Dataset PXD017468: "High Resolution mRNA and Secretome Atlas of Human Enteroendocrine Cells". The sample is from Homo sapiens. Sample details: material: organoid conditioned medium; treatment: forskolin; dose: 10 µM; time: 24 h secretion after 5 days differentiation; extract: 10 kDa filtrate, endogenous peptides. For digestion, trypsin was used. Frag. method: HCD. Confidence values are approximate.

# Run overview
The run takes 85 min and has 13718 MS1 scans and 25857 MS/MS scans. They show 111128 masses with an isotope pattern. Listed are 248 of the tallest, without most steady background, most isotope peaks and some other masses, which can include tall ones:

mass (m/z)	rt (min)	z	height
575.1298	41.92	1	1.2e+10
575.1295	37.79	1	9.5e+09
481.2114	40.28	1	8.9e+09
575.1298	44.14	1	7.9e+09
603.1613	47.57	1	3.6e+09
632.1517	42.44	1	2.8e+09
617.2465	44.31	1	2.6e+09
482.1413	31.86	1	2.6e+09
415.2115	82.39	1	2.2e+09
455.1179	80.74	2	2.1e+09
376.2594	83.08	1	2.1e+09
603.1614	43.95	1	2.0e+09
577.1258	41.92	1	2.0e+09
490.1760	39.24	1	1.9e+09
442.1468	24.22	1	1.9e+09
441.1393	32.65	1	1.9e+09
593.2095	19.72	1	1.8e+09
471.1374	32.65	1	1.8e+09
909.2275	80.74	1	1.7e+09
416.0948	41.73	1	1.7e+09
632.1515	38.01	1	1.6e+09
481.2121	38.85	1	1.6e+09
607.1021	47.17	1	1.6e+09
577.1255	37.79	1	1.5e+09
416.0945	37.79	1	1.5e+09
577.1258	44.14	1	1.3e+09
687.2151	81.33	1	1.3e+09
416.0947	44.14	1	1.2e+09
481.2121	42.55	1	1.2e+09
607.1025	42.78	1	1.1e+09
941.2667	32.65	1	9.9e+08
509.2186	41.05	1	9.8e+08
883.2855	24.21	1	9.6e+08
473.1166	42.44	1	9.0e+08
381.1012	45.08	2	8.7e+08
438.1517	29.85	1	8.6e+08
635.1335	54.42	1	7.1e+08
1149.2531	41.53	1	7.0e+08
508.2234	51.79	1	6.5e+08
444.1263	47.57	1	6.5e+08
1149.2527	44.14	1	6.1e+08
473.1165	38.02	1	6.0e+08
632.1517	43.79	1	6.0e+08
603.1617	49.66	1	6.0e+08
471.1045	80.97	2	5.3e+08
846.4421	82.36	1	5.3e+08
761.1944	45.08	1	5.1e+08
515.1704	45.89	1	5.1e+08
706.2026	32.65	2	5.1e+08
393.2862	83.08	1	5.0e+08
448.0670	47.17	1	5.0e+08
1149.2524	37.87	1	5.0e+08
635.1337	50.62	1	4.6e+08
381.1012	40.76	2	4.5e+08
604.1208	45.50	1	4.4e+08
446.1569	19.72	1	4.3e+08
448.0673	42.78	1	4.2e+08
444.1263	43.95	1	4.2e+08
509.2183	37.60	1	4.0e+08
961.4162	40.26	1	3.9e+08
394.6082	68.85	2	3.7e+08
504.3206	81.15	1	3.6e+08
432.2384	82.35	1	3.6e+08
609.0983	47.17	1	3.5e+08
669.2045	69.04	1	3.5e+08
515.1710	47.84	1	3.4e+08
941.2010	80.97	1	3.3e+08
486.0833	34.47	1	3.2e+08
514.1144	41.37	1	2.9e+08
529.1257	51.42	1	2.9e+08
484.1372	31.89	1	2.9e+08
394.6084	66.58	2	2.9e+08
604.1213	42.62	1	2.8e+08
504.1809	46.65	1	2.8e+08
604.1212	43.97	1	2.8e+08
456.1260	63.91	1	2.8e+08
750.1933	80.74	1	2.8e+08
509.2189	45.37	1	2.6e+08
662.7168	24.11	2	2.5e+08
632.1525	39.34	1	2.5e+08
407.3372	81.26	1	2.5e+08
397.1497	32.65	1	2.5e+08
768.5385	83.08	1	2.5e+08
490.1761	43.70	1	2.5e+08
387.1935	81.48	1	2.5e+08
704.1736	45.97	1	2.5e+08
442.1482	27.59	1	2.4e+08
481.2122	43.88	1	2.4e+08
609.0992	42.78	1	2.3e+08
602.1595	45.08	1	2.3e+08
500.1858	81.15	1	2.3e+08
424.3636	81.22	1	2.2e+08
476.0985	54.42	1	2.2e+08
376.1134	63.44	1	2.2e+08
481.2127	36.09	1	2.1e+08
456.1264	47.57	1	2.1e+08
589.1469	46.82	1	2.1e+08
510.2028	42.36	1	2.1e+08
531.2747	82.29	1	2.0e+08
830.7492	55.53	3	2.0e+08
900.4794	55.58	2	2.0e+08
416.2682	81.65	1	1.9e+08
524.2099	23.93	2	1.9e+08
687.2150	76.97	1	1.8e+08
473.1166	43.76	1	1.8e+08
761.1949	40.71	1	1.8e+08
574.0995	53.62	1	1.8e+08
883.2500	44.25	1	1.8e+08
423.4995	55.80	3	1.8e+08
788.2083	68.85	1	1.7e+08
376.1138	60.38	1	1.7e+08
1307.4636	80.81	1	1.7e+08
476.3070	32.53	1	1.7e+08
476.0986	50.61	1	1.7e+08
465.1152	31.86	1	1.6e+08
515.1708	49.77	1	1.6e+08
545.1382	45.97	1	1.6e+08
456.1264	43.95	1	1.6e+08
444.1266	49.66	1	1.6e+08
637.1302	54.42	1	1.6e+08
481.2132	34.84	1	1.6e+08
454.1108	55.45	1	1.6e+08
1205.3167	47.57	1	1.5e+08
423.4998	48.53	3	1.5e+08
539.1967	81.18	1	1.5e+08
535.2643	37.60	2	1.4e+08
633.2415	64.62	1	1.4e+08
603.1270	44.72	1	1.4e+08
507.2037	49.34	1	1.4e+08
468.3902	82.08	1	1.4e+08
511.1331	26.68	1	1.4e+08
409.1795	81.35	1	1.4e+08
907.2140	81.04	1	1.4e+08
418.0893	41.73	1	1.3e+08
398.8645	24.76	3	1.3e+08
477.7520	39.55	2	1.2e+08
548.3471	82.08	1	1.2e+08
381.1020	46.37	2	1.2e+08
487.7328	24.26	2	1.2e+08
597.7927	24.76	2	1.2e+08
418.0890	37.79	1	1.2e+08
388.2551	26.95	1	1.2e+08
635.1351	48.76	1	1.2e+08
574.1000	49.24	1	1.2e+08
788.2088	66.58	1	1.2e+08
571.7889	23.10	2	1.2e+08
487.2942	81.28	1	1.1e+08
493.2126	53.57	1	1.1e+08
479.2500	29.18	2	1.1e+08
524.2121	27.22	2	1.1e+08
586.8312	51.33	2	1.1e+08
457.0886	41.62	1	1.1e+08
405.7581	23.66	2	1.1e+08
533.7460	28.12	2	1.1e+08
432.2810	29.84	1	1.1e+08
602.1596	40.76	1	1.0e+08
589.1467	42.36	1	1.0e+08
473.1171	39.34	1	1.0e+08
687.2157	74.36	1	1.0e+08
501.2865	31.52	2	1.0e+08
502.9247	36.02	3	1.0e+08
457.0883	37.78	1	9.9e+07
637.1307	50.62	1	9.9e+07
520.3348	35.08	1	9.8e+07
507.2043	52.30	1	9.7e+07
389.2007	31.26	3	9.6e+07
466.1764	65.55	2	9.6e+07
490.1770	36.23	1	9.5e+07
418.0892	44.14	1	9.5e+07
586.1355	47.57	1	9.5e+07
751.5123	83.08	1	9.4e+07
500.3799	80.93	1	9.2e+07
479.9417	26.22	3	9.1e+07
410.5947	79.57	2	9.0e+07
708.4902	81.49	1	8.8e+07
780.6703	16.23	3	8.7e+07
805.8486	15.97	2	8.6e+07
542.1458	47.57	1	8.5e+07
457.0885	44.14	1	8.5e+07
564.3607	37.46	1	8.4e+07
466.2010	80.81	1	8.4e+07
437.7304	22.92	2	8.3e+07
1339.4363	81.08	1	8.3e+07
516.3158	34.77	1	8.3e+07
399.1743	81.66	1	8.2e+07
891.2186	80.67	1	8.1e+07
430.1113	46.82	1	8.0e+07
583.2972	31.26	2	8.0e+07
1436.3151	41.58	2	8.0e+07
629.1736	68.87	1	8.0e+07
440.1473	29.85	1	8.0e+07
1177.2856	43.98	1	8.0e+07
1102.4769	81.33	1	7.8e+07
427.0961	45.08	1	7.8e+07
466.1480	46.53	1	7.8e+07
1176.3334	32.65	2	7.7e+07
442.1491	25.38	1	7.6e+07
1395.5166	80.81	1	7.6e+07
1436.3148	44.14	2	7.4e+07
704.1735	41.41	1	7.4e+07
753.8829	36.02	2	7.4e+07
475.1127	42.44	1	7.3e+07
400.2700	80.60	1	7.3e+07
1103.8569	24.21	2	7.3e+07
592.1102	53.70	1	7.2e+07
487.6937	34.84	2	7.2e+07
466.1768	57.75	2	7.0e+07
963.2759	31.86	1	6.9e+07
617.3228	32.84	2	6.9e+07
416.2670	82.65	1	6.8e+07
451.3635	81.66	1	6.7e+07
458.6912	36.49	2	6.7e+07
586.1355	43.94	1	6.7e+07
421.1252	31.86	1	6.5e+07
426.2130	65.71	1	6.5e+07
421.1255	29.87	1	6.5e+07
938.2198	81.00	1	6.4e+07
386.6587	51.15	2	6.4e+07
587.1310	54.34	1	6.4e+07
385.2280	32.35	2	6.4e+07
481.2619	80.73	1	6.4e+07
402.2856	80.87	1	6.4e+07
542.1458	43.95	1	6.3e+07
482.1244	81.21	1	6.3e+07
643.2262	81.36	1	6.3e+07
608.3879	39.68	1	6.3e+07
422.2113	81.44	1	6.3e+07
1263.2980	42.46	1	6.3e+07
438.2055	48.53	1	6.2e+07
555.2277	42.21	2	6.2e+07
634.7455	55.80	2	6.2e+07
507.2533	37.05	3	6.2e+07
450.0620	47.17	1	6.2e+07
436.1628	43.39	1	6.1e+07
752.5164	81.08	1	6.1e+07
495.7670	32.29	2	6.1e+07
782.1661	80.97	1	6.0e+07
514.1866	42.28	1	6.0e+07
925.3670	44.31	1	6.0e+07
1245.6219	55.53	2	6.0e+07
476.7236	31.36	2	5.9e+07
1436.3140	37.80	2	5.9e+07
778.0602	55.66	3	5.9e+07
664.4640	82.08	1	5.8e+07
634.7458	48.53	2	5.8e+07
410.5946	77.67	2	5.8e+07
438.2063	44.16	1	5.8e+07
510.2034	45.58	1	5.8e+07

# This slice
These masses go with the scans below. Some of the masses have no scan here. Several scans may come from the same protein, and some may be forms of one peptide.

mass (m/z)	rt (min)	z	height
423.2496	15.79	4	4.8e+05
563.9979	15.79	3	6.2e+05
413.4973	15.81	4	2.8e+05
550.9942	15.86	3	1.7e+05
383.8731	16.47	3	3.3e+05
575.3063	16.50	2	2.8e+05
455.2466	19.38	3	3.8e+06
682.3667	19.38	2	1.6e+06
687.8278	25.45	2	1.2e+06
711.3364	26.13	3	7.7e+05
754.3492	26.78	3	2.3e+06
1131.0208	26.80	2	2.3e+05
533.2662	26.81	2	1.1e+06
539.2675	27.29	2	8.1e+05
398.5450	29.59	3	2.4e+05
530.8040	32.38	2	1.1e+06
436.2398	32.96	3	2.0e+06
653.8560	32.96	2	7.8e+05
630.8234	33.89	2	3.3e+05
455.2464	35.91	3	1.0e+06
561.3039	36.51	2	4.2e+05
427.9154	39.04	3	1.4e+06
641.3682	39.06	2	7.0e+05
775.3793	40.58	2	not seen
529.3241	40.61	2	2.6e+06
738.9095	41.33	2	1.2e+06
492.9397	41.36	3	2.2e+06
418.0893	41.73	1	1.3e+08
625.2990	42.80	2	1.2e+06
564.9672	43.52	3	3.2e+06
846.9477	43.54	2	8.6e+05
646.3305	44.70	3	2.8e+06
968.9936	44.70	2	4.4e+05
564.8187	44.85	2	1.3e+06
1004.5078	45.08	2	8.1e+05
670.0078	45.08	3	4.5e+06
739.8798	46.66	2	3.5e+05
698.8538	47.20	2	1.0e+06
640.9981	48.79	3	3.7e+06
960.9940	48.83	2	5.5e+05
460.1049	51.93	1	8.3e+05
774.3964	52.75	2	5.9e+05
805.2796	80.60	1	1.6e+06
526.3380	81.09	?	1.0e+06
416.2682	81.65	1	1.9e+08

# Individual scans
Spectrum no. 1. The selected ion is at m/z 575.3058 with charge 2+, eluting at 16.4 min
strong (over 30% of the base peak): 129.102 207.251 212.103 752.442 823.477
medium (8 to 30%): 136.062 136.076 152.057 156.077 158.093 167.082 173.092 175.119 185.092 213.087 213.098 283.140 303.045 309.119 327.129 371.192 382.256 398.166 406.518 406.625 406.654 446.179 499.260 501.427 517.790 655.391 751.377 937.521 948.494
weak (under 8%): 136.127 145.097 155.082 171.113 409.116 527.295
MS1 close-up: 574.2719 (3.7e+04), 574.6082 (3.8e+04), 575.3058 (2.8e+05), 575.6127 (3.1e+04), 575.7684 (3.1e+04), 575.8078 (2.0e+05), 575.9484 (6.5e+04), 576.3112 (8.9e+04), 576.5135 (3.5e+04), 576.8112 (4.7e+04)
Peak assignments: 371.19 [y4]; 527.30 [y5]; 655.39 [y6]; 752.44 [y7]; 823.48 [y8]; 937.52 [y9]; 517.79 [y10^2]; 213.09 [b2]; 327.13 [b3]; 398.17 [b4]; 309.12 [b3-H2O]; 185.09 [a2]; 283.14 [internal PNA]; 382.26 [internal PKR]
Leading candidate: DPNAPKRPPSA
Probability: 99%

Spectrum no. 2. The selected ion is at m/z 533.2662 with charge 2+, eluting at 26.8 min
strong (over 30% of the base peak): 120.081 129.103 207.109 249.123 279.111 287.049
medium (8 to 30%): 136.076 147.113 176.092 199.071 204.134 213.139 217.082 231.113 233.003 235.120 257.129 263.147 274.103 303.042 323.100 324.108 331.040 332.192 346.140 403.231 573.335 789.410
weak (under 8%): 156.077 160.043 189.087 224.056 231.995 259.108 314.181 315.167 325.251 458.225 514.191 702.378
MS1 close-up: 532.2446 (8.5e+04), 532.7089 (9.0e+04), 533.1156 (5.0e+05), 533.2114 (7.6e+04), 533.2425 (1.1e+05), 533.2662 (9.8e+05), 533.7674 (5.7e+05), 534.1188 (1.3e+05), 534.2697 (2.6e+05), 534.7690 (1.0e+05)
Peak assignments: 147.11 [y1]; 204.13 [y2]; 332.19 [y3]; 403.23 [y4]; 573.34 [y6]; 702.38 [y7]; 789.41 [y8]; 129.10 [y1-H2O]; 314.18 [y3-H2O]; 315.17 [y3-NH3]; 259.11 [b2-H2O]; 346.14 [b3-H2O]; 249.12 [a2]; 274.10 [internal SEG]; 120.08 [imm F]
Leading candidate: EFSEGLAQGK
Probability: 99%

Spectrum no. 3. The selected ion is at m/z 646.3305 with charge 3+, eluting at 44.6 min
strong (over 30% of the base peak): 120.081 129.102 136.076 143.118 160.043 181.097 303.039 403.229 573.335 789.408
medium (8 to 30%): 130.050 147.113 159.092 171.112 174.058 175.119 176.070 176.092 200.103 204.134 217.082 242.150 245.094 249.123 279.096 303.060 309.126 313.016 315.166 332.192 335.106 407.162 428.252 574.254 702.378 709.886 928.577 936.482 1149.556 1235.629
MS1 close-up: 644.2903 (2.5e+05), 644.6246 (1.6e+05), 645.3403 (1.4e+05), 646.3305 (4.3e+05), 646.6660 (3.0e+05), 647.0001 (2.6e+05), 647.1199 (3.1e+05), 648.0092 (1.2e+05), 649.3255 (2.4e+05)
Relative to scan 2, the neutral mass is about 871.45 Da heavier. Recurring here: that scan's y1, y2, y3, y4, y6, y7 and y8.
Peak assignments: 147.11 [y1]; 204.13 [y2]; 332.19 [y3]; 403.23 [y4]; 573.34 [y6]; 702.38 [y7]; 789.41 [y8]; 936.48 [y9]; 1235.63 [y12]; 245.09 [b2]; 574.25 [b5]; 129.10 [y1-H2O]; 315.17 [y3-NH3]; 181.10 [b2-CH4SO]; 242.15 [internal GLA]; 428.25 [internal EIKG]; 120.08 [imm F]
Leading candidate: M[+15.9949]PSEIKGLEFSEGLAQGK
Probability: 99%

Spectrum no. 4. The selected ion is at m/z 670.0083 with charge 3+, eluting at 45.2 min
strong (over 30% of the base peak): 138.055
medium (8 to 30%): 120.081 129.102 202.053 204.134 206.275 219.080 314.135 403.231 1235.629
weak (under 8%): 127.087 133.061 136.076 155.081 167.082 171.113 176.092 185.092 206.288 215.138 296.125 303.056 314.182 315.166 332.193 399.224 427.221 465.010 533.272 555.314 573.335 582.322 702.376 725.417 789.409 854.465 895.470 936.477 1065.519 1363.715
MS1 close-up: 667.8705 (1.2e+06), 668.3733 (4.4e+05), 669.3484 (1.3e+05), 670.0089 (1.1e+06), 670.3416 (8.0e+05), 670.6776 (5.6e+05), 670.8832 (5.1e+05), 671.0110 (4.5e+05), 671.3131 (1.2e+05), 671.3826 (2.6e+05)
Against scan 3, the neutral mass is about 71.03 Da heavier. Recurring here: that scan's y2, y3, y4, y6, y7, y8, y9 and y12.
Peak assignments: 204.13 [y2]; 332.19 [y3]; 403.23 [y4]; 573.34 [y6]; 702.38 [y7]; 789.41 [y8]; 936.48 [y9]; 1065.52 [y10]; 1235.63 [y12]; 1363.72 [y13]; 895.47 [y17^2]; 219.08 [b2]; 129.10 [y1-H2O]; 314.18 [y3-H2O]; 315.17 [y3-NH3]; 155.08 [b2-CH4SO]; 296.13 [internal PSE-H2O]; 314.14 [internal PSE]; 427.22 [internal PSEI]; 555.31 [internal PSEIK]; 120.08 [imm F]
Leading candidate: AM[+15.9949]PSEIKGLEFSEGLAQGK
Probability: 99%

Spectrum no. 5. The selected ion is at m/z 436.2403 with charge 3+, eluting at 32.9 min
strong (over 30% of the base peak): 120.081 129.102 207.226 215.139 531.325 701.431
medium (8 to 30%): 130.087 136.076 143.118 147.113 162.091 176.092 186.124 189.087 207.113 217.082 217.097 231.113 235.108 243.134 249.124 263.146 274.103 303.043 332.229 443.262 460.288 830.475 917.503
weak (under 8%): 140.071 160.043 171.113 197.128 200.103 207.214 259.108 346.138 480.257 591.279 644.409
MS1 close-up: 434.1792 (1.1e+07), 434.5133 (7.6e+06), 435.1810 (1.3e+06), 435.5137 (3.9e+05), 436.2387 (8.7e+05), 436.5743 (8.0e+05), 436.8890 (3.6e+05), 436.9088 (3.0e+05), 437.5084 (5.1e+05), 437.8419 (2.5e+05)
Peak assignments: 147.11 [y1]; 332.23 [y3]; 460.29 [y4]; 531.33 [y5]; 644.41 [y6]; 701.43 [y7]; 830.48 [y8]; 917.50 [y9]; 243.13 [b2]; 129.10 [y1-H2O]; 130.09 [y1-NH3]; 443.26 [y4-NH3]; 215.14 [a2]; 143.12 [internal GL-CO]; 171.11 [internal GL]; 186.12 [internal GK]; 189.09 [internal SE-CO]; 200.10 [internal AQ]; 207.11 [internal FS-CO]; 217.08 [internal SE]; 217.10 [internal FS-H2O]; 235.11 [internal FS]; 274.10 [internal SEG]; 120.08 [imm F]
Leading candidate: LEFSEGLAQGKK
Probability: 99%

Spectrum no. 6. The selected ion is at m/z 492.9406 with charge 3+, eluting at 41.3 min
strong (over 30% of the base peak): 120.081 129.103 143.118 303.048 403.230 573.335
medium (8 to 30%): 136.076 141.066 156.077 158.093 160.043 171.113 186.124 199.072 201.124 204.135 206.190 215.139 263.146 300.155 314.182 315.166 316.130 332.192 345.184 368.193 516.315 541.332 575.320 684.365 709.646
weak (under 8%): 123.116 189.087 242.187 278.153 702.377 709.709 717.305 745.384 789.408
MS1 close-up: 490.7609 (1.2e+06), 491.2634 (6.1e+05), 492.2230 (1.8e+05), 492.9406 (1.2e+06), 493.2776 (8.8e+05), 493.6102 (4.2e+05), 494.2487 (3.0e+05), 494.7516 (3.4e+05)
Against scan 2, the neutral mass is about 411.28 Da heavier. Recurring here: scan 2's y2, y3, y4, y6, y7 and y8.
Peak assignments: 204.14 [y2]; 332.19 [y3]; 403.23 [y4]; 516.32 [y5]; 573.34 [y6]; 702.38 [y7]; 789.41 [y8]; 242.19 [b2]; 541.33 [b5]; 129.10 [y1-H2O]; 186.12 [y2-H2O]; 314.18 [y3-H2O]; 315.17 [y3-NH3]; 684.37 [y7-H2O]; 143.12 [internal GL-CO]; 171.11 [internal GL]; 300.16 [internal GLE]; 120.08 [imm F]
Leading candidate: IKGLEFSEGLAQGK
Probability: 99%

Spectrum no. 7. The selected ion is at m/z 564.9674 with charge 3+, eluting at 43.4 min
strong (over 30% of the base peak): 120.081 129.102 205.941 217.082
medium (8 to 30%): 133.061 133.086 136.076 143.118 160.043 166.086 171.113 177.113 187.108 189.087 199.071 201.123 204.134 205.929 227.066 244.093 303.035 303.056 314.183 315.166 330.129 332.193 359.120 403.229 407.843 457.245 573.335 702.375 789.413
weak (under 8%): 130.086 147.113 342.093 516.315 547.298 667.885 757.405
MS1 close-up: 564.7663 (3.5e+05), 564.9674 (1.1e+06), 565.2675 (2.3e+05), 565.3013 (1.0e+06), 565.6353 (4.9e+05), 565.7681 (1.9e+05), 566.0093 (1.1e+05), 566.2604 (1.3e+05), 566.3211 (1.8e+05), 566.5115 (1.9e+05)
Relative to scan 6, this peptide measures about 216.08 Da heavier. Recurring here: that scan's y2, y3, y4, y5, y6, y7 and y8. Moved by the same mass: that scan's b5 to 757.41 (b7 here).
Peak assignments: 147.11 [y1]; 204.13 [y2]; 332.19 [y3]; 403.23 [y4]; 516.32 [y5]; 573.34 [y6]; 702.38 [y7]; 789.41 [y8]; 217.08 [b2]; 757.41 [b7]; 129.10 [y1-H2O]; 130.09 [y1-NH3]; 187.11 [y2-NH3]; 314.18 [y3-H2O]; 315.17 [y3-NH3]; 199.07 [b2-H2O]; 189.09 [a2]; 120.08 [imm F]
Leading candidate: SEIKGLEFSEGLAQGK
Probability: 99%

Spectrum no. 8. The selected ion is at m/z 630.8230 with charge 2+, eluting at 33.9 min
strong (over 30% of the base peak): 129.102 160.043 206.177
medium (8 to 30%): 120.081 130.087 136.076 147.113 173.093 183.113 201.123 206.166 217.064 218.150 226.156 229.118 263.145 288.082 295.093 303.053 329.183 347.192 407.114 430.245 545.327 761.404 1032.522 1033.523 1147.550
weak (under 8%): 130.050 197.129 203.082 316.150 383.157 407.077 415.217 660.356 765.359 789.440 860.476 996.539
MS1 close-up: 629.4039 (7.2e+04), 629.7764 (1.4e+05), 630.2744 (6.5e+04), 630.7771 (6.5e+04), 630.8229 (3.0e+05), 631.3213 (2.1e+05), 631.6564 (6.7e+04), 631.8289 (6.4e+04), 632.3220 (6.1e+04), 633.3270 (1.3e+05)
Peak assignments: 147.11 [y1]; 218.15 [y2]; 347.19 [y3]; 545.33 [y5]; 660.36 [y6]; 761.40 [y7]; 860.48 [y8]; 1032.52 [y10]; 1147.55 [y11]; 229.12 [b2]; 129.10 [y1-H2O]; 130.09 [y1-NH3]; 329.18 [y3-H2O]; 383.16 [b4-H2O]; 201.12 [a2]; 288.08 [internal DGD]; 316.15 [internal DVT]; 415.22 [internal VTDV]; 1033.52 [y10 isotope]
Leading candidate: LDGDVTDVVEAK
Probability: 99%

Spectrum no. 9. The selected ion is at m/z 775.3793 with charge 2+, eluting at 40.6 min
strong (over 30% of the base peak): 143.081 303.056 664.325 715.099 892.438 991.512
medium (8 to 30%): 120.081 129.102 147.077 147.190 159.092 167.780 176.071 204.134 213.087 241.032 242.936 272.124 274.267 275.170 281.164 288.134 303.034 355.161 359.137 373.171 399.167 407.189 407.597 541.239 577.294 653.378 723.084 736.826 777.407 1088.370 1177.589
Peak assignments: 204.13 [y2]; 275.17 [y3]; 577.29 [y6]; 664.33 [y7]; 777.41 [y8]; 892.44 [y9]; 991.51 [y10]; 1177.59 [y11]; 143.08 [b2]; 272.12 [b3]; 373.17 [b4]; 129.10 [y1-H2O]; 355.16 [b4-H2O]; 541.24 [b5-H2O]; 288.13 [internal TW]; 159.09 [imm W]
Leading candidate: AAETWVDISSNTAGK
Probability: 99%

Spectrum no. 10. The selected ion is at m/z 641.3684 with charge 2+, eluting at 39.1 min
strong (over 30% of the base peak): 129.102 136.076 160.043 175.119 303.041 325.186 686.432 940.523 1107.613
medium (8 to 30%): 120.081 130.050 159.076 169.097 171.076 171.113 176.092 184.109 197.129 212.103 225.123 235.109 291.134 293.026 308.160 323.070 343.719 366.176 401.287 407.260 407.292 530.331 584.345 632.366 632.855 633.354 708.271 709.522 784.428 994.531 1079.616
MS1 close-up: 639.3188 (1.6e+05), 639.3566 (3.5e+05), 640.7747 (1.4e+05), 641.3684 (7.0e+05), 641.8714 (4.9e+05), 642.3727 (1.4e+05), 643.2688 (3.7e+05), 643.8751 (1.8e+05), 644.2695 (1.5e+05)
Peak assignments: 175.12 [y1]; 401.29 [y3]; 530.33 [y4]; 686.43 [y5]; 343.72 [y5^2]; 584.35 [y10^2]; 212.10 [b2]; 325.19 [b3]; 994.53 [b9]; 1107.61 [b10]; 784.43 [y6-NH3]; 940.52 [y8-NH3]; 308.16 [b3-NH3]; 184.11 [a2]; 1079.62 [a10]; 632.37 [prec-H2O^2]; 632.86 [prec-NH3^2]; 171.11 [internal LG]; 633.35 [prec-NH3^2 isotope]
Leading candidate: NPLGVDRELLR
Probability: 99%

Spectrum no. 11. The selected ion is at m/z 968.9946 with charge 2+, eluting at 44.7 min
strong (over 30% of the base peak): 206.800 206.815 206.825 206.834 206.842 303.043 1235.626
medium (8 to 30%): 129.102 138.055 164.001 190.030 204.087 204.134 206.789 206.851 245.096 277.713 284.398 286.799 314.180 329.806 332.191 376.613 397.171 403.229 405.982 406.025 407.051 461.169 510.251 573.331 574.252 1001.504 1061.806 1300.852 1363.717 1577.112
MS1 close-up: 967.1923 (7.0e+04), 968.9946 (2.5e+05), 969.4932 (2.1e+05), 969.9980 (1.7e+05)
The same neutral mass as scan 3, at another charge and at about the same time. Shared peaks include scan 3's b2, b5, y2, y3, y4, y6 and y12.
Peak assignments: 204.13 [y2]; 332.19 [y3]; 403.23 [y4]; 573.33 [y6]; 1235.63 [y12]; 1363.72 [y13]; 245.10 [b2]; 461.17 [b4]; 574.25 [b5]; 1001.50 [b9]; 129.10 [y1-H2O]; 314.18 [y3-H2O]; 397.17 [b4-CH4SO]; 510.25 [b5-CH4SO]
Leading candidate: M[+15.9949]PSEIKGLEFSEGLAQGK
Probability: 99%

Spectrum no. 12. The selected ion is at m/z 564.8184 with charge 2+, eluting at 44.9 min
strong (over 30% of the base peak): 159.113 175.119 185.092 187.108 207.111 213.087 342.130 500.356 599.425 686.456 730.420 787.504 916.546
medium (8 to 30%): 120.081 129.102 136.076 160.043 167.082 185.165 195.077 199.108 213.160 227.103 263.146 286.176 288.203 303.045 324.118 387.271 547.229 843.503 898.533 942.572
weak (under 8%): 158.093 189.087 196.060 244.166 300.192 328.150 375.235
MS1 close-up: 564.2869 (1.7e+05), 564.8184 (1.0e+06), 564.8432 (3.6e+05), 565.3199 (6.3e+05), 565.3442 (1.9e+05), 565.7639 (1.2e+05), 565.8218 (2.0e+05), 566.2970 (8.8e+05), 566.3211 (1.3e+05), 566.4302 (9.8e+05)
Peak assignments: 175.12 [y1]; 288.20 [y2]; 387.27 [y3]; 500.36 [y4]; 599.43 [y5]; 686.46 [y6]; 787.50 [y7]; 916.55 [y8]; 213.09 [b2]; 342.13 [b3]; 158.09 [y1-NH3]; 898.53 [y8-H2O]; 195.08 [b2-H2O]; 324.12 [b3-H2O]; 185.09 [a2]; 159.11 [internal SV-CO]; 185.17 [internal VL-CO]; 187.11 [internal SV]; 189.09 [internal TS]; 199.11 [internal PE-CO]; 213.16 [internal VL]; 227.10 [internal PE]; 300.19 [internal SVL]; 328.15 [internal PET]
Leading candidate: DPETSVLVLR
Probability: 99%

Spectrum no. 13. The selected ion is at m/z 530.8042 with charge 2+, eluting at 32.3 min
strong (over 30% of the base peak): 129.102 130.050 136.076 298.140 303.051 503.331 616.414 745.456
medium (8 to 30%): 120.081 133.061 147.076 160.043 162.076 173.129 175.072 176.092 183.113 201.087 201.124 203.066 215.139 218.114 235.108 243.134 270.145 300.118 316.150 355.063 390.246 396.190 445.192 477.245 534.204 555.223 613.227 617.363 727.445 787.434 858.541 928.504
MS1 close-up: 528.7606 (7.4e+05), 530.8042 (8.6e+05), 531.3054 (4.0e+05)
Peak assignments: 390.25 [y3]; 503.33 [y4]; 616.41 [y5]; 745.46 [y6]; 858.54 [y7]; 203.07 [b2]; 316.15 [b3]; 445.19 [b4]; 129.10 [y1-H2O]; 727.45 [y6-H2O]; 298.14 [b3-H2O]; 175.07 [a2]; 173.13 [internal SL-CO]; 183.11 [internal SL-H2O]; 201.12 [internal SL]; 215.14 [internal LE-CO]; 243.13 [internal LE]
Leading candidate: DSLELIRSK
Probability: 99%

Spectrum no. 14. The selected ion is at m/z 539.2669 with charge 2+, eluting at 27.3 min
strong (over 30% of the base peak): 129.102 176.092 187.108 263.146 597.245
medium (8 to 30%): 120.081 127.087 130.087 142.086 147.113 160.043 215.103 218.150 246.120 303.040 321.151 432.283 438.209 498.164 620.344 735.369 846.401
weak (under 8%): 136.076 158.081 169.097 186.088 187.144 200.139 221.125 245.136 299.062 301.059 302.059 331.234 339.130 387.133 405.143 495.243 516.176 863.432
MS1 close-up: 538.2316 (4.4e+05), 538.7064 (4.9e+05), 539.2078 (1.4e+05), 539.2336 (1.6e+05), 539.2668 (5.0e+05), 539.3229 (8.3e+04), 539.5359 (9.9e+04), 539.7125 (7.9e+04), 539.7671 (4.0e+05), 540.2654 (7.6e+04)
Peak assignments: 147.11 [y1]; 218.15 [y2]; 331.23 [y3]; 432.28 [y4]; 620.34 [y6]; 735.37 [y7]; 863.43 [y8]; 215.10 [b2]; 129.10 [y1-H2O]; 130.09 [y1-NH3]; 200.14 [y2-H2O]; 846.40 [y8-NH3]; 187.11 [a2]; 405.14 [internal DGMT]
Leading candidate: DVQDGMTIAK
Probability: 99%

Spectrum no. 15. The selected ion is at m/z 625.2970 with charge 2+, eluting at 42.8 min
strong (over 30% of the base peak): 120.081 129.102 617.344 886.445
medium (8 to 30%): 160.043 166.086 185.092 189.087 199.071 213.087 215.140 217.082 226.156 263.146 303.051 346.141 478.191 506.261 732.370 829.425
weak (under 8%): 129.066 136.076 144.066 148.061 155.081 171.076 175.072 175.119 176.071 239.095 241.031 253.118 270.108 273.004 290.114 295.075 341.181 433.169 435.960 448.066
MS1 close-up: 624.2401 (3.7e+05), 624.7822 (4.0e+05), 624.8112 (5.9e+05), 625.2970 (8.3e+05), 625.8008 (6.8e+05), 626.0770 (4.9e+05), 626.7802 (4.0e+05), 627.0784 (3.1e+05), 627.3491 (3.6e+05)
Peak assignments: 175.12 [y1]; 617.34 [y5]; 732.37 [y6]; 829.43 [y7]; 886.45 [y8]; 217.08 [b2]; 199.07 [b2-H2O]; 346.14 [b3-H2O]; 189.09 [a2]; 155.08 [internal GP]; 185.09 [internal PD-CO]; 213.09 [internal PD]; 270.11 [internal GPD]; 120.08 [imm F]
Leading candidate: DTFGPDPTMIR
Probability: 99%

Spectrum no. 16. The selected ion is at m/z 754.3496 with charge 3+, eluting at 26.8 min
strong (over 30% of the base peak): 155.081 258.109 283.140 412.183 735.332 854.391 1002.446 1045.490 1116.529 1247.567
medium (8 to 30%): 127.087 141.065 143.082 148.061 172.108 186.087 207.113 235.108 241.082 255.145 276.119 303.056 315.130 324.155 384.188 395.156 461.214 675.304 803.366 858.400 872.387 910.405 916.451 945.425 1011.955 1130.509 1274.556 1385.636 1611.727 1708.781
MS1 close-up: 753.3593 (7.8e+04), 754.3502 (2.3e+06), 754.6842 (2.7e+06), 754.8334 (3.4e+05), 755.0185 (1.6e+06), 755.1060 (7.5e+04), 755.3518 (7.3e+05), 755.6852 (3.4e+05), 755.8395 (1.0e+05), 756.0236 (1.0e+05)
Peak assignments: 148.06 [y1]; 276.12 [y2]; 675.30 [y5]; 803.37 [y6]; 916.45 [y7]; 1045.49 [y8]; 1116.53 [y9]; 1247.57 [y10]; 854.39 [y14^2]; 143.08 [b2]; 258.11 [y2-H2O]; 910.41 [y15-NH3^2]; 1002.45 [y17-H2O^2]; 127.09 [internal PG-CO]; 155.08 [internal PG]; 186.09 [internal GQ]; 283.14 [internal PGQ]; 315.13 [internal GQE]; 324.16 [internal EPP]; 412.18 [internal PGQE]; 461.21 [internal PPEH]
Leading candidate: AAPGQEPPEHMAELQRNEQE
Probability: 99%

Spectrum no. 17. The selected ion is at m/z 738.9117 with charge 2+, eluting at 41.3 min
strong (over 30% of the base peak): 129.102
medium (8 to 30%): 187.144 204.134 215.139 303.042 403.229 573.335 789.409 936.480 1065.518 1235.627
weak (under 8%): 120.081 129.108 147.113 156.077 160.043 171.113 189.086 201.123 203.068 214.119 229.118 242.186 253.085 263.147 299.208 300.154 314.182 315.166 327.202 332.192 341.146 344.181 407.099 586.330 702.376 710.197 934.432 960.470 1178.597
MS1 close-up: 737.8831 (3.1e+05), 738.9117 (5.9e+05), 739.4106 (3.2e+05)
Same neutral mass as scan 6, in a different charge state and at about the same time. Shared peaks include scan 6's b2, y2, y3, y4, y6, y7 and y8.
Peak assignments: 147.11 [y1]; 204.13 [y2]; 332.19 [y3]; 403.23 [y4]; 573.34 [y6]; 702.38 [y7]; 789.41 [y8]; 936.48 [y9]; 1065.52 [y10]; 1178.60 [y11]; 1235.63 [y12]; 242.19 [b2]; 299.21 [b3]; 129.10 [y1-H2O]; 314.18 [y3-H2O]; 315.17 [y3-NH3]; 300.15 [internal GLE]; 120.08 [imm F]
Leading candidate: IKGLEFSEGLAQGK
Probability: 99%

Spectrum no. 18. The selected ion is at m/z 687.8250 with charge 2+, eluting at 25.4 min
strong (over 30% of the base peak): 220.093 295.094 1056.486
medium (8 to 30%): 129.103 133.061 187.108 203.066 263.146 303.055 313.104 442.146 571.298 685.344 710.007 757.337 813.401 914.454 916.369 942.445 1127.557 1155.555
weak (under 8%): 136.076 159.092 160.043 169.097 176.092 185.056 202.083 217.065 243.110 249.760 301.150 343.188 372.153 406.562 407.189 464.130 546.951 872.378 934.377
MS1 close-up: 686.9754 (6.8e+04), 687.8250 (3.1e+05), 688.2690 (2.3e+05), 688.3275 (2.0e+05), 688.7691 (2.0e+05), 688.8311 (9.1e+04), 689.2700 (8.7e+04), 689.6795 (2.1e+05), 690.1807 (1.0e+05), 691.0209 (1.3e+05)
Peak assignments: 133.06 [y1]; 220.09 [y2]; 343.19 [b2]; 571.30 [b4]; 685.34 [b5]; 813.40 [b6]; 942.45 [b7]; 1056.49 [b8]; 1155.56 [b9]; 202.08 [y2-H2O]; 203.07 [y2-NH3]; 301.15 [y3-H2O]; 916.37 [y8-NH3]; 914.45 [a7]; 1127.56 [a9]; 169.10 [internal VS-H2O]; 187.11 [internal VS]; 243.11 [internal NQ]; 372.15 [internal ENQ]; 159.09 [imm W]
Leading candidate: WRVENQENVSN
Probability: 99%

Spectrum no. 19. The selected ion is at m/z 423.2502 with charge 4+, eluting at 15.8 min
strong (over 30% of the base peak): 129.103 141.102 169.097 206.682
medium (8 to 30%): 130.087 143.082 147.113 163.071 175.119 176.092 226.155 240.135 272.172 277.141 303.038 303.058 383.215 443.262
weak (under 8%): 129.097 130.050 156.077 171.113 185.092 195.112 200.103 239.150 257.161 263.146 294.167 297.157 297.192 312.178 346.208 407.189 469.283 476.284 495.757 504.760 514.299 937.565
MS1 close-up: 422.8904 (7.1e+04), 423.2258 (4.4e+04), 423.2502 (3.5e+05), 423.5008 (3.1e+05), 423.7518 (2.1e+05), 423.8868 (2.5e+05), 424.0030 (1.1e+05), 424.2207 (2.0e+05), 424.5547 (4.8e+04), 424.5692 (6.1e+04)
Peak assignments: 147.11 [y1]; 346.21 [y3]; 443.26 [y4]; 514.30 [y5]; 143.08 [b2]; 240.14 [b3]; 129.10 [y1-H2O]; 130.09 [y1-NH3]; 257.16 [y2-H2O]
Leading candidate: AAPAPKAQKGQKAPAQK
Probability: 90%

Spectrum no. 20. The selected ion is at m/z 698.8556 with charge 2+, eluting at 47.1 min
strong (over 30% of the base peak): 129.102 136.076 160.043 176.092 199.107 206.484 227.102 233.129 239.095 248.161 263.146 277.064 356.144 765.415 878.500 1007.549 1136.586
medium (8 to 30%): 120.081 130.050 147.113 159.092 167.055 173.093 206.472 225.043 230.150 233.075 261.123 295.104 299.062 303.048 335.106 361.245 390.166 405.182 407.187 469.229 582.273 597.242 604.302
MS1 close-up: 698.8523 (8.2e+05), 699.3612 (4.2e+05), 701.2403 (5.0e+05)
Peak assignments: 147.11 [y1]; 248.16 [y2]; 361.25 [y3]; 765.42 [y7]; 878.50 [y8]; 1007.55 [y9]; 1136.59 [y10]; 261.12 [b2]; 390.17 [b3]; 129.10 [y1-H2O]; 230.15 [y2-H2O]; 233.13 [a2]; 356.14 [internal PEE]; 405.18 [internal SSMV]; 469.23 [internal PEEI]; 136.08 [imm Y]
Leading candidate: YPEEISSMVLTK
Probability: 99%

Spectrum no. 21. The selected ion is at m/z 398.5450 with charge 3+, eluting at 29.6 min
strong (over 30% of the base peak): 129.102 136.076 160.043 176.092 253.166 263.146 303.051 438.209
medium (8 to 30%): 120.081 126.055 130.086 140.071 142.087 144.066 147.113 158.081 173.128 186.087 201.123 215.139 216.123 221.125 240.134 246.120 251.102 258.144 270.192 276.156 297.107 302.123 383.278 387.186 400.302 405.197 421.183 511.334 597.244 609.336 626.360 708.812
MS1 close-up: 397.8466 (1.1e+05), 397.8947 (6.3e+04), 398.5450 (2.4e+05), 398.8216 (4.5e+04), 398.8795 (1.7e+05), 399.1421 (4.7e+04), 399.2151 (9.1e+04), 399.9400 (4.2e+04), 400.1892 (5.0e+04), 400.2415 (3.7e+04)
Peak assignments: 147.11 [y1]; 276.16 [y2]; 405.20 [y3]; 270.19 [b2]; 383.28 [b3]; 511.33 [b4]; 626.36 [b5]; 129.10 [y1-H2O]; 130.09 [y1-NH3]; 258.14 [y2-H2O]; 387.19 [y3-H2O]; 253.17 [b2-NH3]; 609.34 [b5-NH3]; 136.08 [imm Y]
Leading candidate: LRLQDYEEK
Probability: 99%

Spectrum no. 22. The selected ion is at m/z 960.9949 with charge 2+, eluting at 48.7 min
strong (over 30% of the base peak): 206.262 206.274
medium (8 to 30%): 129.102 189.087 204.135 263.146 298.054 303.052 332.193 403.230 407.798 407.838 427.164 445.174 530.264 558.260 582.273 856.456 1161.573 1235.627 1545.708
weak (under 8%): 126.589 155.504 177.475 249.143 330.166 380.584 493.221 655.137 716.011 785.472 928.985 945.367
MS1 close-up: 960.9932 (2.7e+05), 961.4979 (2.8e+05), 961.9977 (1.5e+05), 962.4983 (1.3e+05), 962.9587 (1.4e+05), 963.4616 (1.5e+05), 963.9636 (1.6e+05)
Relative to scan 3, the neutral mass is about 15.99 Da lighter. The peaks in common include scan 3's y2, y3, y4 and y12. Moved by the same mass: that scan's b5 to 558.26.
Peak assignments: 204.14 [y2]; 332.19 [y3]; 403.23 [y4]; 1235.63 [y12]; 445.17 [b4]; 558.26 [b5]; 856.46 [b8]; 129.10 [y1-H2O]; 1161.57 [y11-NH3]; 427.16 [b4-H2O]; 530.26 [a5]; 330.17 [internal SEI]
Leading candidate: MPSEIKGLEFSEGLAQGK
Probability: 90%

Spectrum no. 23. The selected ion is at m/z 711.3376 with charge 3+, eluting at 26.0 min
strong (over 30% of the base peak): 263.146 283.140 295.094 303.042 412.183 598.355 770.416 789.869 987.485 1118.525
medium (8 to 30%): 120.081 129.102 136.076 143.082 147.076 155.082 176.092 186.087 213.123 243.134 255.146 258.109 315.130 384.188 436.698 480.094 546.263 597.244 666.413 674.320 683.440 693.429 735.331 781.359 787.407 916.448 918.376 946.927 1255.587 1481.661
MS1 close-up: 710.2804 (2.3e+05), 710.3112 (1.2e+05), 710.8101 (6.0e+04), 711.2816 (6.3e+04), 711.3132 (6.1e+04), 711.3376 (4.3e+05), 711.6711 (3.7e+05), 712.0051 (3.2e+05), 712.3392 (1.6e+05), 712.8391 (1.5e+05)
Compared with scan 16, the neutral mass is about 129.04 Da lighter. Recurring here: scan 16's b2. Moved by the same mass: scan 16's y5 to 546.26 (y4 here), y6 to 674.32 (y5 here), y7 to 787.41 (y6 here), y8 to 916.45 (y7 here), y9 to 987.49 (y8 here).
Peak assignments: 147.08 [y1]; 546.26 [y4]; 674.32 [y5]; 787.41 [y6]; 916.45 [y7]; 987.49 [y8]; 1118.53 [y9]; 1255.59 [y10]; 789.87 [y13^2]; 946.93 [y16^2]; 143.08 [b2]; 258.11 [y2-H2O]; 781.36 [y13-NH3^2]; 283.14 [internal PGQ]; 315.13 [internal GQE]; 412.18 [internal PGQE]
Leading candidate: AAPGQEPPEHMAELQRNEQ
Probability: 99%

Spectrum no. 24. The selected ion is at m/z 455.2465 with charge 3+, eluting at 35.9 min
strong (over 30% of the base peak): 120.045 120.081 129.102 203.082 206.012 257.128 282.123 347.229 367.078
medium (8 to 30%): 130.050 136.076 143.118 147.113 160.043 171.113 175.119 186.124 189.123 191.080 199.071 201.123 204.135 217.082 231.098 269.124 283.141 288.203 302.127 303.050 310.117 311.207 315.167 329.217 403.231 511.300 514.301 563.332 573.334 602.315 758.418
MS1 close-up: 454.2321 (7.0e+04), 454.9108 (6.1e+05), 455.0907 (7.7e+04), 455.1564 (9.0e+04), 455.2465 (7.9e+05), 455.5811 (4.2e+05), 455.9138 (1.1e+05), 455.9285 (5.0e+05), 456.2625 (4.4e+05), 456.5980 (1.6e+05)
Relative to scan 6, the neutral mass is about 113.08 Da lighter. Recurring here: that scan's y2, y4 and y6.
Peak assignments: 147.11 [y1]; 204.14 [y2]; 403.23 [y4]; 573.33 [y6]; 186.12 [b2]; 129.10 [y1-H2O]; 315.17 [y3-NH3]; 120.08 [imm F]
Leading candidate: KGLEFSEGLAQGK
Probability: 90%

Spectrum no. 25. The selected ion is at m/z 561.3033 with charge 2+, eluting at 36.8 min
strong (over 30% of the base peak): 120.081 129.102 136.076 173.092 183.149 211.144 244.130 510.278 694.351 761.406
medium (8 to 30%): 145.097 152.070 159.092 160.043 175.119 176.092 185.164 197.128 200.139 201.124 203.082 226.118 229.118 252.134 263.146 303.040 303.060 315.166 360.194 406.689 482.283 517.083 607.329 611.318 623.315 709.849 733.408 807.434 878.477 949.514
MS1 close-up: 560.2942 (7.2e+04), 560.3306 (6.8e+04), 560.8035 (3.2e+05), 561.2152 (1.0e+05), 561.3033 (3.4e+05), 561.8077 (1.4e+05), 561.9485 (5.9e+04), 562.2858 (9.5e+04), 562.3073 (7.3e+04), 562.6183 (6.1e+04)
Peak assignments: 175.12 [y1]; 623.32 [y5]; 694.35 [y6]; 807.43 [y7]; 878.48 [y8]; 949.51 [y9]; 173.09 [b2]; 244.13 [b3]; 315.17 [b4]; 226.12 [b3-H2O]; 145.10 [a2]; 136.08 [imm Y]
Leading candidate: TAAAIAYGLDR
Probability: 99%

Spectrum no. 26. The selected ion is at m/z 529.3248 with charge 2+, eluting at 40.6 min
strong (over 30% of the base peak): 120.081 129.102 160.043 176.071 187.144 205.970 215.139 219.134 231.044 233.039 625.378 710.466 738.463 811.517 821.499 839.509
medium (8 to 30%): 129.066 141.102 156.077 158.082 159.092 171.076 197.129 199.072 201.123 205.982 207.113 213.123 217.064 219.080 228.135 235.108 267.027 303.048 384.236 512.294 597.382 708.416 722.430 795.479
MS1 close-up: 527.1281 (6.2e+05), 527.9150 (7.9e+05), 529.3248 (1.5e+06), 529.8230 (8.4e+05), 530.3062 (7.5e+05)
Peak assignments: 219.13 [y2]; 228.14 [b2]; 384.24 [b3]; 512.29 [b4]; 625.38 [b5]; 738.46 [b6]; 839.51 [b7]; 201.12 [y2-H2O]; 821.50 [b7-H2O]; 597.38 [a5]; 710.47 [a6]; 811.52 [a7]
Leading candidate: VQRQLLTLS
Probability: 99%

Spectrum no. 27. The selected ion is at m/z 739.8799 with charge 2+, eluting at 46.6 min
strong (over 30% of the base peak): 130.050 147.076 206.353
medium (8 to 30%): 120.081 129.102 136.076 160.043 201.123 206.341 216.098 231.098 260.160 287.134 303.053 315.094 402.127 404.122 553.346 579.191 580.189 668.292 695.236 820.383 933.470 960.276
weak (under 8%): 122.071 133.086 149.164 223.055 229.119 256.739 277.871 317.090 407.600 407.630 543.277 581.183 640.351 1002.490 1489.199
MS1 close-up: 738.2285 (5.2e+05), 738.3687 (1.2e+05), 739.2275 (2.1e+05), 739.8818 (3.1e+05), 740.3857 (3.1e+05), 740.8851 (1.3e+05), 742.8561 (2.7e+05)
Peak assignments: 147.08 [y1]; 260.16 [y2]; 229.12 [b2]; 543.28 [b5]; 820.38 [b7]; 933.47 [b8]; 130.05 [y1-NH3]; 1002.49 [b9-H2O]; 201.12 [a2]; 287.13 [internal SQA]; 136.08 [imm Y]
Leading candidate: DLDKANYLSQALQ
Probability: 99%

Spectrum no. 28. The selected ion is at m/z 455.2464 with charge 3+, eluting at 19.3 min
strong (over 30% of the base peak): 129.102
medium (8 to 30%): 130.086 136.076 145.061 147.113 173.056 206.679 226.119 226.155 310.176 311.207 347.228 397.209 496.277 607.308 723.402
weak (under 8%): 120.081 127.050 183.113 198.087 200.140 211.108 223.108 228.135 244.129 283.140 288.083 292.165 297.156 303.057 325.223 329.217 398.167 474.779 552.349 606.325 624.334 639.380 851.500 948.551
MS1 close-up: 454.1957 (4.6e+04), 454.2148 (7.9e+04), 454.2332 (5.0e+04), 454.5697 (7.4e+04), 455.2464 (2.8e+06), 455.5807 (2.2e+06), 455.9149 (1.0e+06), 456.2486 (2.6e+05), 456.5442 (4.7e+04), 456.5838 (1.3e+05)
Peak assignments: 147.11 [y1]; 310.18 [y2]; 397.21 [y3]; 496.28 [y4]; 624.33 [y5]; 723.40 [y6]; 851.50 [y7]; 948.55 [y8]; 474.78 [y8^2]; 173.06 [b2]; 288.08 [b3]; 129.10 [y1-H2O]; 130.09 [y1-NH3]; 292.17 [y2-H2O]; 606.33 [y5-H2O]; 607.31 [y5-NH3]; 398.17 [b4-H2O]; 145.06 [a2]; 200.14 [internal VQ-CO]; 226.16 [internal KP]; 228.14 [internal VQ]; 244.13 [internal DK]; 325.22 [internal PKV]; 552.35 [internal PKVQV]; 639.38 [internal PKVQVS]; 136.08 [imm Y]
Leading candidate: DGDKPKVQVSYK
Probability: 99%

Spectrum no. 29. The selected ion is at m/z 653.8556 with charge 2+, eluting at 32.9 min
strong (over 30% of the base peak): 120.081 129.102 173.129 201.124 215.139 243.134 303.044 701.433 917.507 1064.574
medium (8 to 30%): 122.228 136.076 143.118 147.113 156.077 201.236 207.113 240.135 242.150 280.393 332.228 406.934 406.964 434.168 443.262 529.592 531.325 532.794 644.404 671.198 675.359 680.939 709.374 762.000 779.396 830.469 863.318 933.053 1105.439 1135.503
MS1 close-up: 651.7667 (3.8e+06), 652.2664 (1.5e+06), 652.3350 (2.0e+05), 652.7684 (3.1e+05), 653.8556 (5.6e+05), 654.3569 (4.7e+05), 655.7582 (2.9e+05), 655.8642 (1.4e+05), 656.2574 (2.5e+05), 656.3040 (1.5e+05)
Same neutral mass as scan 5, at another charge and at about the same time. The peaks in common include that scan's b2, y1, y3, y5, y6, y7, y8 and y9.
Peak assignments: 147.11 [y1]; 332.23 [y3]; 531.33 [y5]; 644.40 [y6]; 701.43 [y7]; 830.47 [y8]; 917.51 [y9]; 1064.57 [y10]; 532.79 [y10^2]; 243.13 [b2]; 129.10 [y1-H2O]; 443.26 [y4-NH3]; 215.14 [a2]; 242.15 [internal GLA]; 120.08 [imm F]
Leading candidate: LEFSEGLAQGKK
Probability: 99%

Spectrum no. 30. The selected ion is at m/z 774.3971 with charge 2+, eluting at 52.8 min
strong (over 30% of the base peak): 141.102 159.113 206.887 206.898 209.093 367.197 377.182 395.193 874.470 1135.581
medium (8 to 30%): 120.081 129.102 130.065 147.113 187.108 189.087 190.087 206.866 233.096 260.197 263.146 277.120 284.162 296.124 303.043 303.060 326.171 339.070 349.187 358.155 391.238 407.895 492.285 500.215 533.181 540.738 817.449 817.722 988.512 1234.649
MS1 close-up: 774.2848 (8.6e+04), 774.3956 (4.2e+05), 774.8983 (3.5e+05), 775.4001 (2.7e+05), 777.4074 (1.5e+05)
Peak assignments: 147.11 [y1]; 260.20 [y2]; 391.24 [y3]; 492.29 [y4]; 817.45 [y7]; 874.47 [y8]; 988.51 [y9]; 1135.58 [y10]; 1234.65 [y11]; 129.10 [y1-H2O]; 209.09 [b2-H2O]; 296.12 [b3-H2O]; 395.19 [b4-H2O]; 284.16 [internal PSV]; 326.17 [internal PEV]; 120.08 [imm F]
Leading candidate: EPSVFNGPEVTMLK
Probability: 99%

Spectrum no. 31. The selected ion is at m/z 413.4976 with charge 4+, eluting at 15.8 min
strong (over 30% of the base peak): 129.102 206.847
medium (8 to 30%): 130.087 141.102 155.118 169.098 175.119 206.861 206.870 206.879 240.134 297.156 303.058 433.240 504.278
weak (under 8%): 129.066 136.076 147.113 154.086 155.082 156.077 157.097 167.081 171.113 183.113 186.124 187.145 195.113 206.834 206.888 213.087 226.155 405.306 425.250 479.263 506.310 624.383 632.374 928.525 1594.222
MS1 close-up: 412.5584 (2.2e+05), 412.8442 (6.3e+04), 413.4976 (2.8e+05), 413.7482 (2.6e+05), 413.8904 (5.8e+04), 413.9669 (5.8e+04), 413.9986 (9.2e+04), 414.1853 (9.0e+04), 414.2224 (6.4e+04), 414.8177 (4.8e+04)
Peak assignments: 147.11 [y1]; 433.24 [y4]; 504.28 [y5]; 632.37 [y6]; 928.53 [y9]; 624.38 [b6]; 129.10 [y1-H2O]; 130.09 [y1-NH3]; 183.11 [b2-NH3]; 479.26 [b5-NH3]; 240.13 [b5-NH3^2]
Leading candidate: KAPAQKVPAQKATGQK
Probability: 90%

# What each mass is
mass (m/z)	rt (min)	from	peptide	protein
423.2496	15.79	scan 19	AAPAPKAQKGQKAPAQK	RPL14
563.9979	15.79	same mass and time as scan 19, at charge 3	AAPAPKAQKGQKAPAQK	RPL14
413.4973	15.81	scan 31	KAPAQKVPAQKATGQK	RPL14
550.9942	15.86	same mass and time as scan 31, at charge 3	KAPAQKVPAQKATGQK	RPL14
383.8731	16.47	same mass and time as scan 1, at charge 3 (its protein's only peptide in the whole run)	DPNAPKRPPSA	HMGB1 (or a close relative) (rests on one peptide)
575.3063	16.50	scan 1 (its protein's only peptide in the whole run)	DPNAPKRPPSA	HMGB1 (or a close relative) (rests on one peptide)
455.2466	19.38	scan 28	DGDKPKVQVSYK	HSPA1A
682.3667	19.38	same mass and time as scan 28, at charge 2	DGDKPKVQVSYK	HSPA1A
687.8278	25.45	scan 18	WRVENQENVSN	CAP1
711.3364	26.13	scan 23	AAPGQEPPEHMAELQRNEQ	QSOX1
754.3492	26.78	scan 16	AAPGQEPPEHMAELQRNEQE	QSOX1
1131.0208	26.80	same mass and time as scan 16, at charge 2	AAPGQEPPEHMAELQRNEQE	QSOX1
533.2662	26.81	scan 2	EFSEGLAQGK	NOG
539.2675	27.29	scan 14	DVQDGMTIAK	ALDH2
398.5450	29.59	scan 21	LRLQDYEEK	EZR
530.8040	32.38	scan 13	DSLELIRSK	ASL
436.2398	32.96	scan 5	LEFSEGLAQGKK	NOG
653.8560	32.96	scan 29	LEFSEGLAQGKK	NOG
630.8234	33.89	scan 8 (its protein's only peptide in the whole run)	LDGDVTDVVEAK	PCSK6 (rests on one peptide)
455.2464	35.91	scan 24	KGLEFSEGLAQGK	NOG
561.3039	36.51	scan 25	TAAAIAYGLDR	HSPA1A (or a close relative)
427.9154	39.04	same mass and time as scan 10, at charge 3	NPLGVDRELLR	ASL
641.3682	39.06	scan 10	NPLGVDRELLR	ASL
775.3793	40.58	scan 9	AAETWVDISSNTAGK	GANAB
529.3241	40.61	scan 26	VQRQLLTLS	EZR
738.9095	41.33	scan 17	IKGLEFSEGLAQGK	NOG
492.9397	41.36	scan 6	IKGLEFSEGLAQGK	NOG
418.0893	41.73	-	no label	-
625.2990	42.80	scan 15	DTFGPDPTMIR	CCN2
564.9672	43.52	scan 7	SEIKGLEFSEGLAQGK	NOG
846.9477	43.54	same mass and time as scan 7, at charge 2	SEIKGLEFSEGLAQGK	NOG
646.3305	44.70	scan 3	M[+15.9949]PSEIKGLEFSEGLAQGK	NOG
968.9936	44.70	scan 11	M[+15.9949]PSEIKGLEFSEGLAQGK	NOG
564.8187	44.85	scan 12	DPETSVLVLR	GANAB
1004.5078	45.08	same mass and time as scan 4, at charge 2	AM[+15.9949]PSEIKGLEFSEGLAQGK	NOG
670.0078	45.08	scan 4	AM[+15.9949]PSEIKGLEFSEGLAQGK	NOG
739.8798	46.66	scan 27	DLDKANYLSQALQ	ALDH2
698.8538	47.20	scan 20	YPEEISSMVLTK	HSPA1A (or a close relative)
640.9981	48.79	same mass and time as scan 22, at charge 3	MPSEIKGLEFSEGLAQGK	NOG
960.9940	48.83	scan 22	MPSEIKGLEFSEGLAQGK	NOG
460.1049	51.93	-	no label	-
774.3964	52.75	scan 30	EPSVFNGPEVTMLK	GANAB
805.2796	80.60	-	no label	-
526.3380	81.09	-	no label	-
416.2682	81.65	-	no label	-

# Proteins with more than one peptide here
- Scans 2, 3, 4, 5, 6, 7, 11, 17, 22, 24 and 29: 7 peptides of Noggin (NOG, Q13253). These scans cover residues 115-134 of its 232 residues.
- Scans 9, 12 and 30: 3 peptides of Neutral alpha-glucosidase AB (GANAB, Q14697). These scans cover residues 318-332, 545-558 and 920-929 of its 944 residues.
- Scans 10 and 13: 2 peptides of Argininosuccinate lyase (ASL, P04424). These scans cover residues 207-217 and 291-299 of its 464 residues.
- Scans 14 and 27: 2 peptides of Aldehyde dehydrogenase, mitochondrial (ALDH2, P05091). These scans cover residues 405-414 and 452-464 of its 517 residues.
- Scans 16 and 23: 2 peptides of Sulfhydryl oxidase 1 (QSOX1, O00391). These scans cover residues 615-634 of its 747 residues.
- Scans 19 and 31: 2 peptides of Large ribosomal subunit protein eL14 (RPL14, P50914). These scans cover residues 172-204 of its 215 residues.
- Scans 20, 25 and 28: 3 peptides of Heat shock 70 kDa protein 1A (HSPA1A, P0DMV8). These scans cover residues 97-108, 115-126 and 177-187 of its 641 residues. 2 of the peptides could also come from a close relative.
- Scans 21 and 26: 2 peptides of Ezrin (EZR, P15311). These scans cover residues 349-357 and 527-535 of its 586 residues.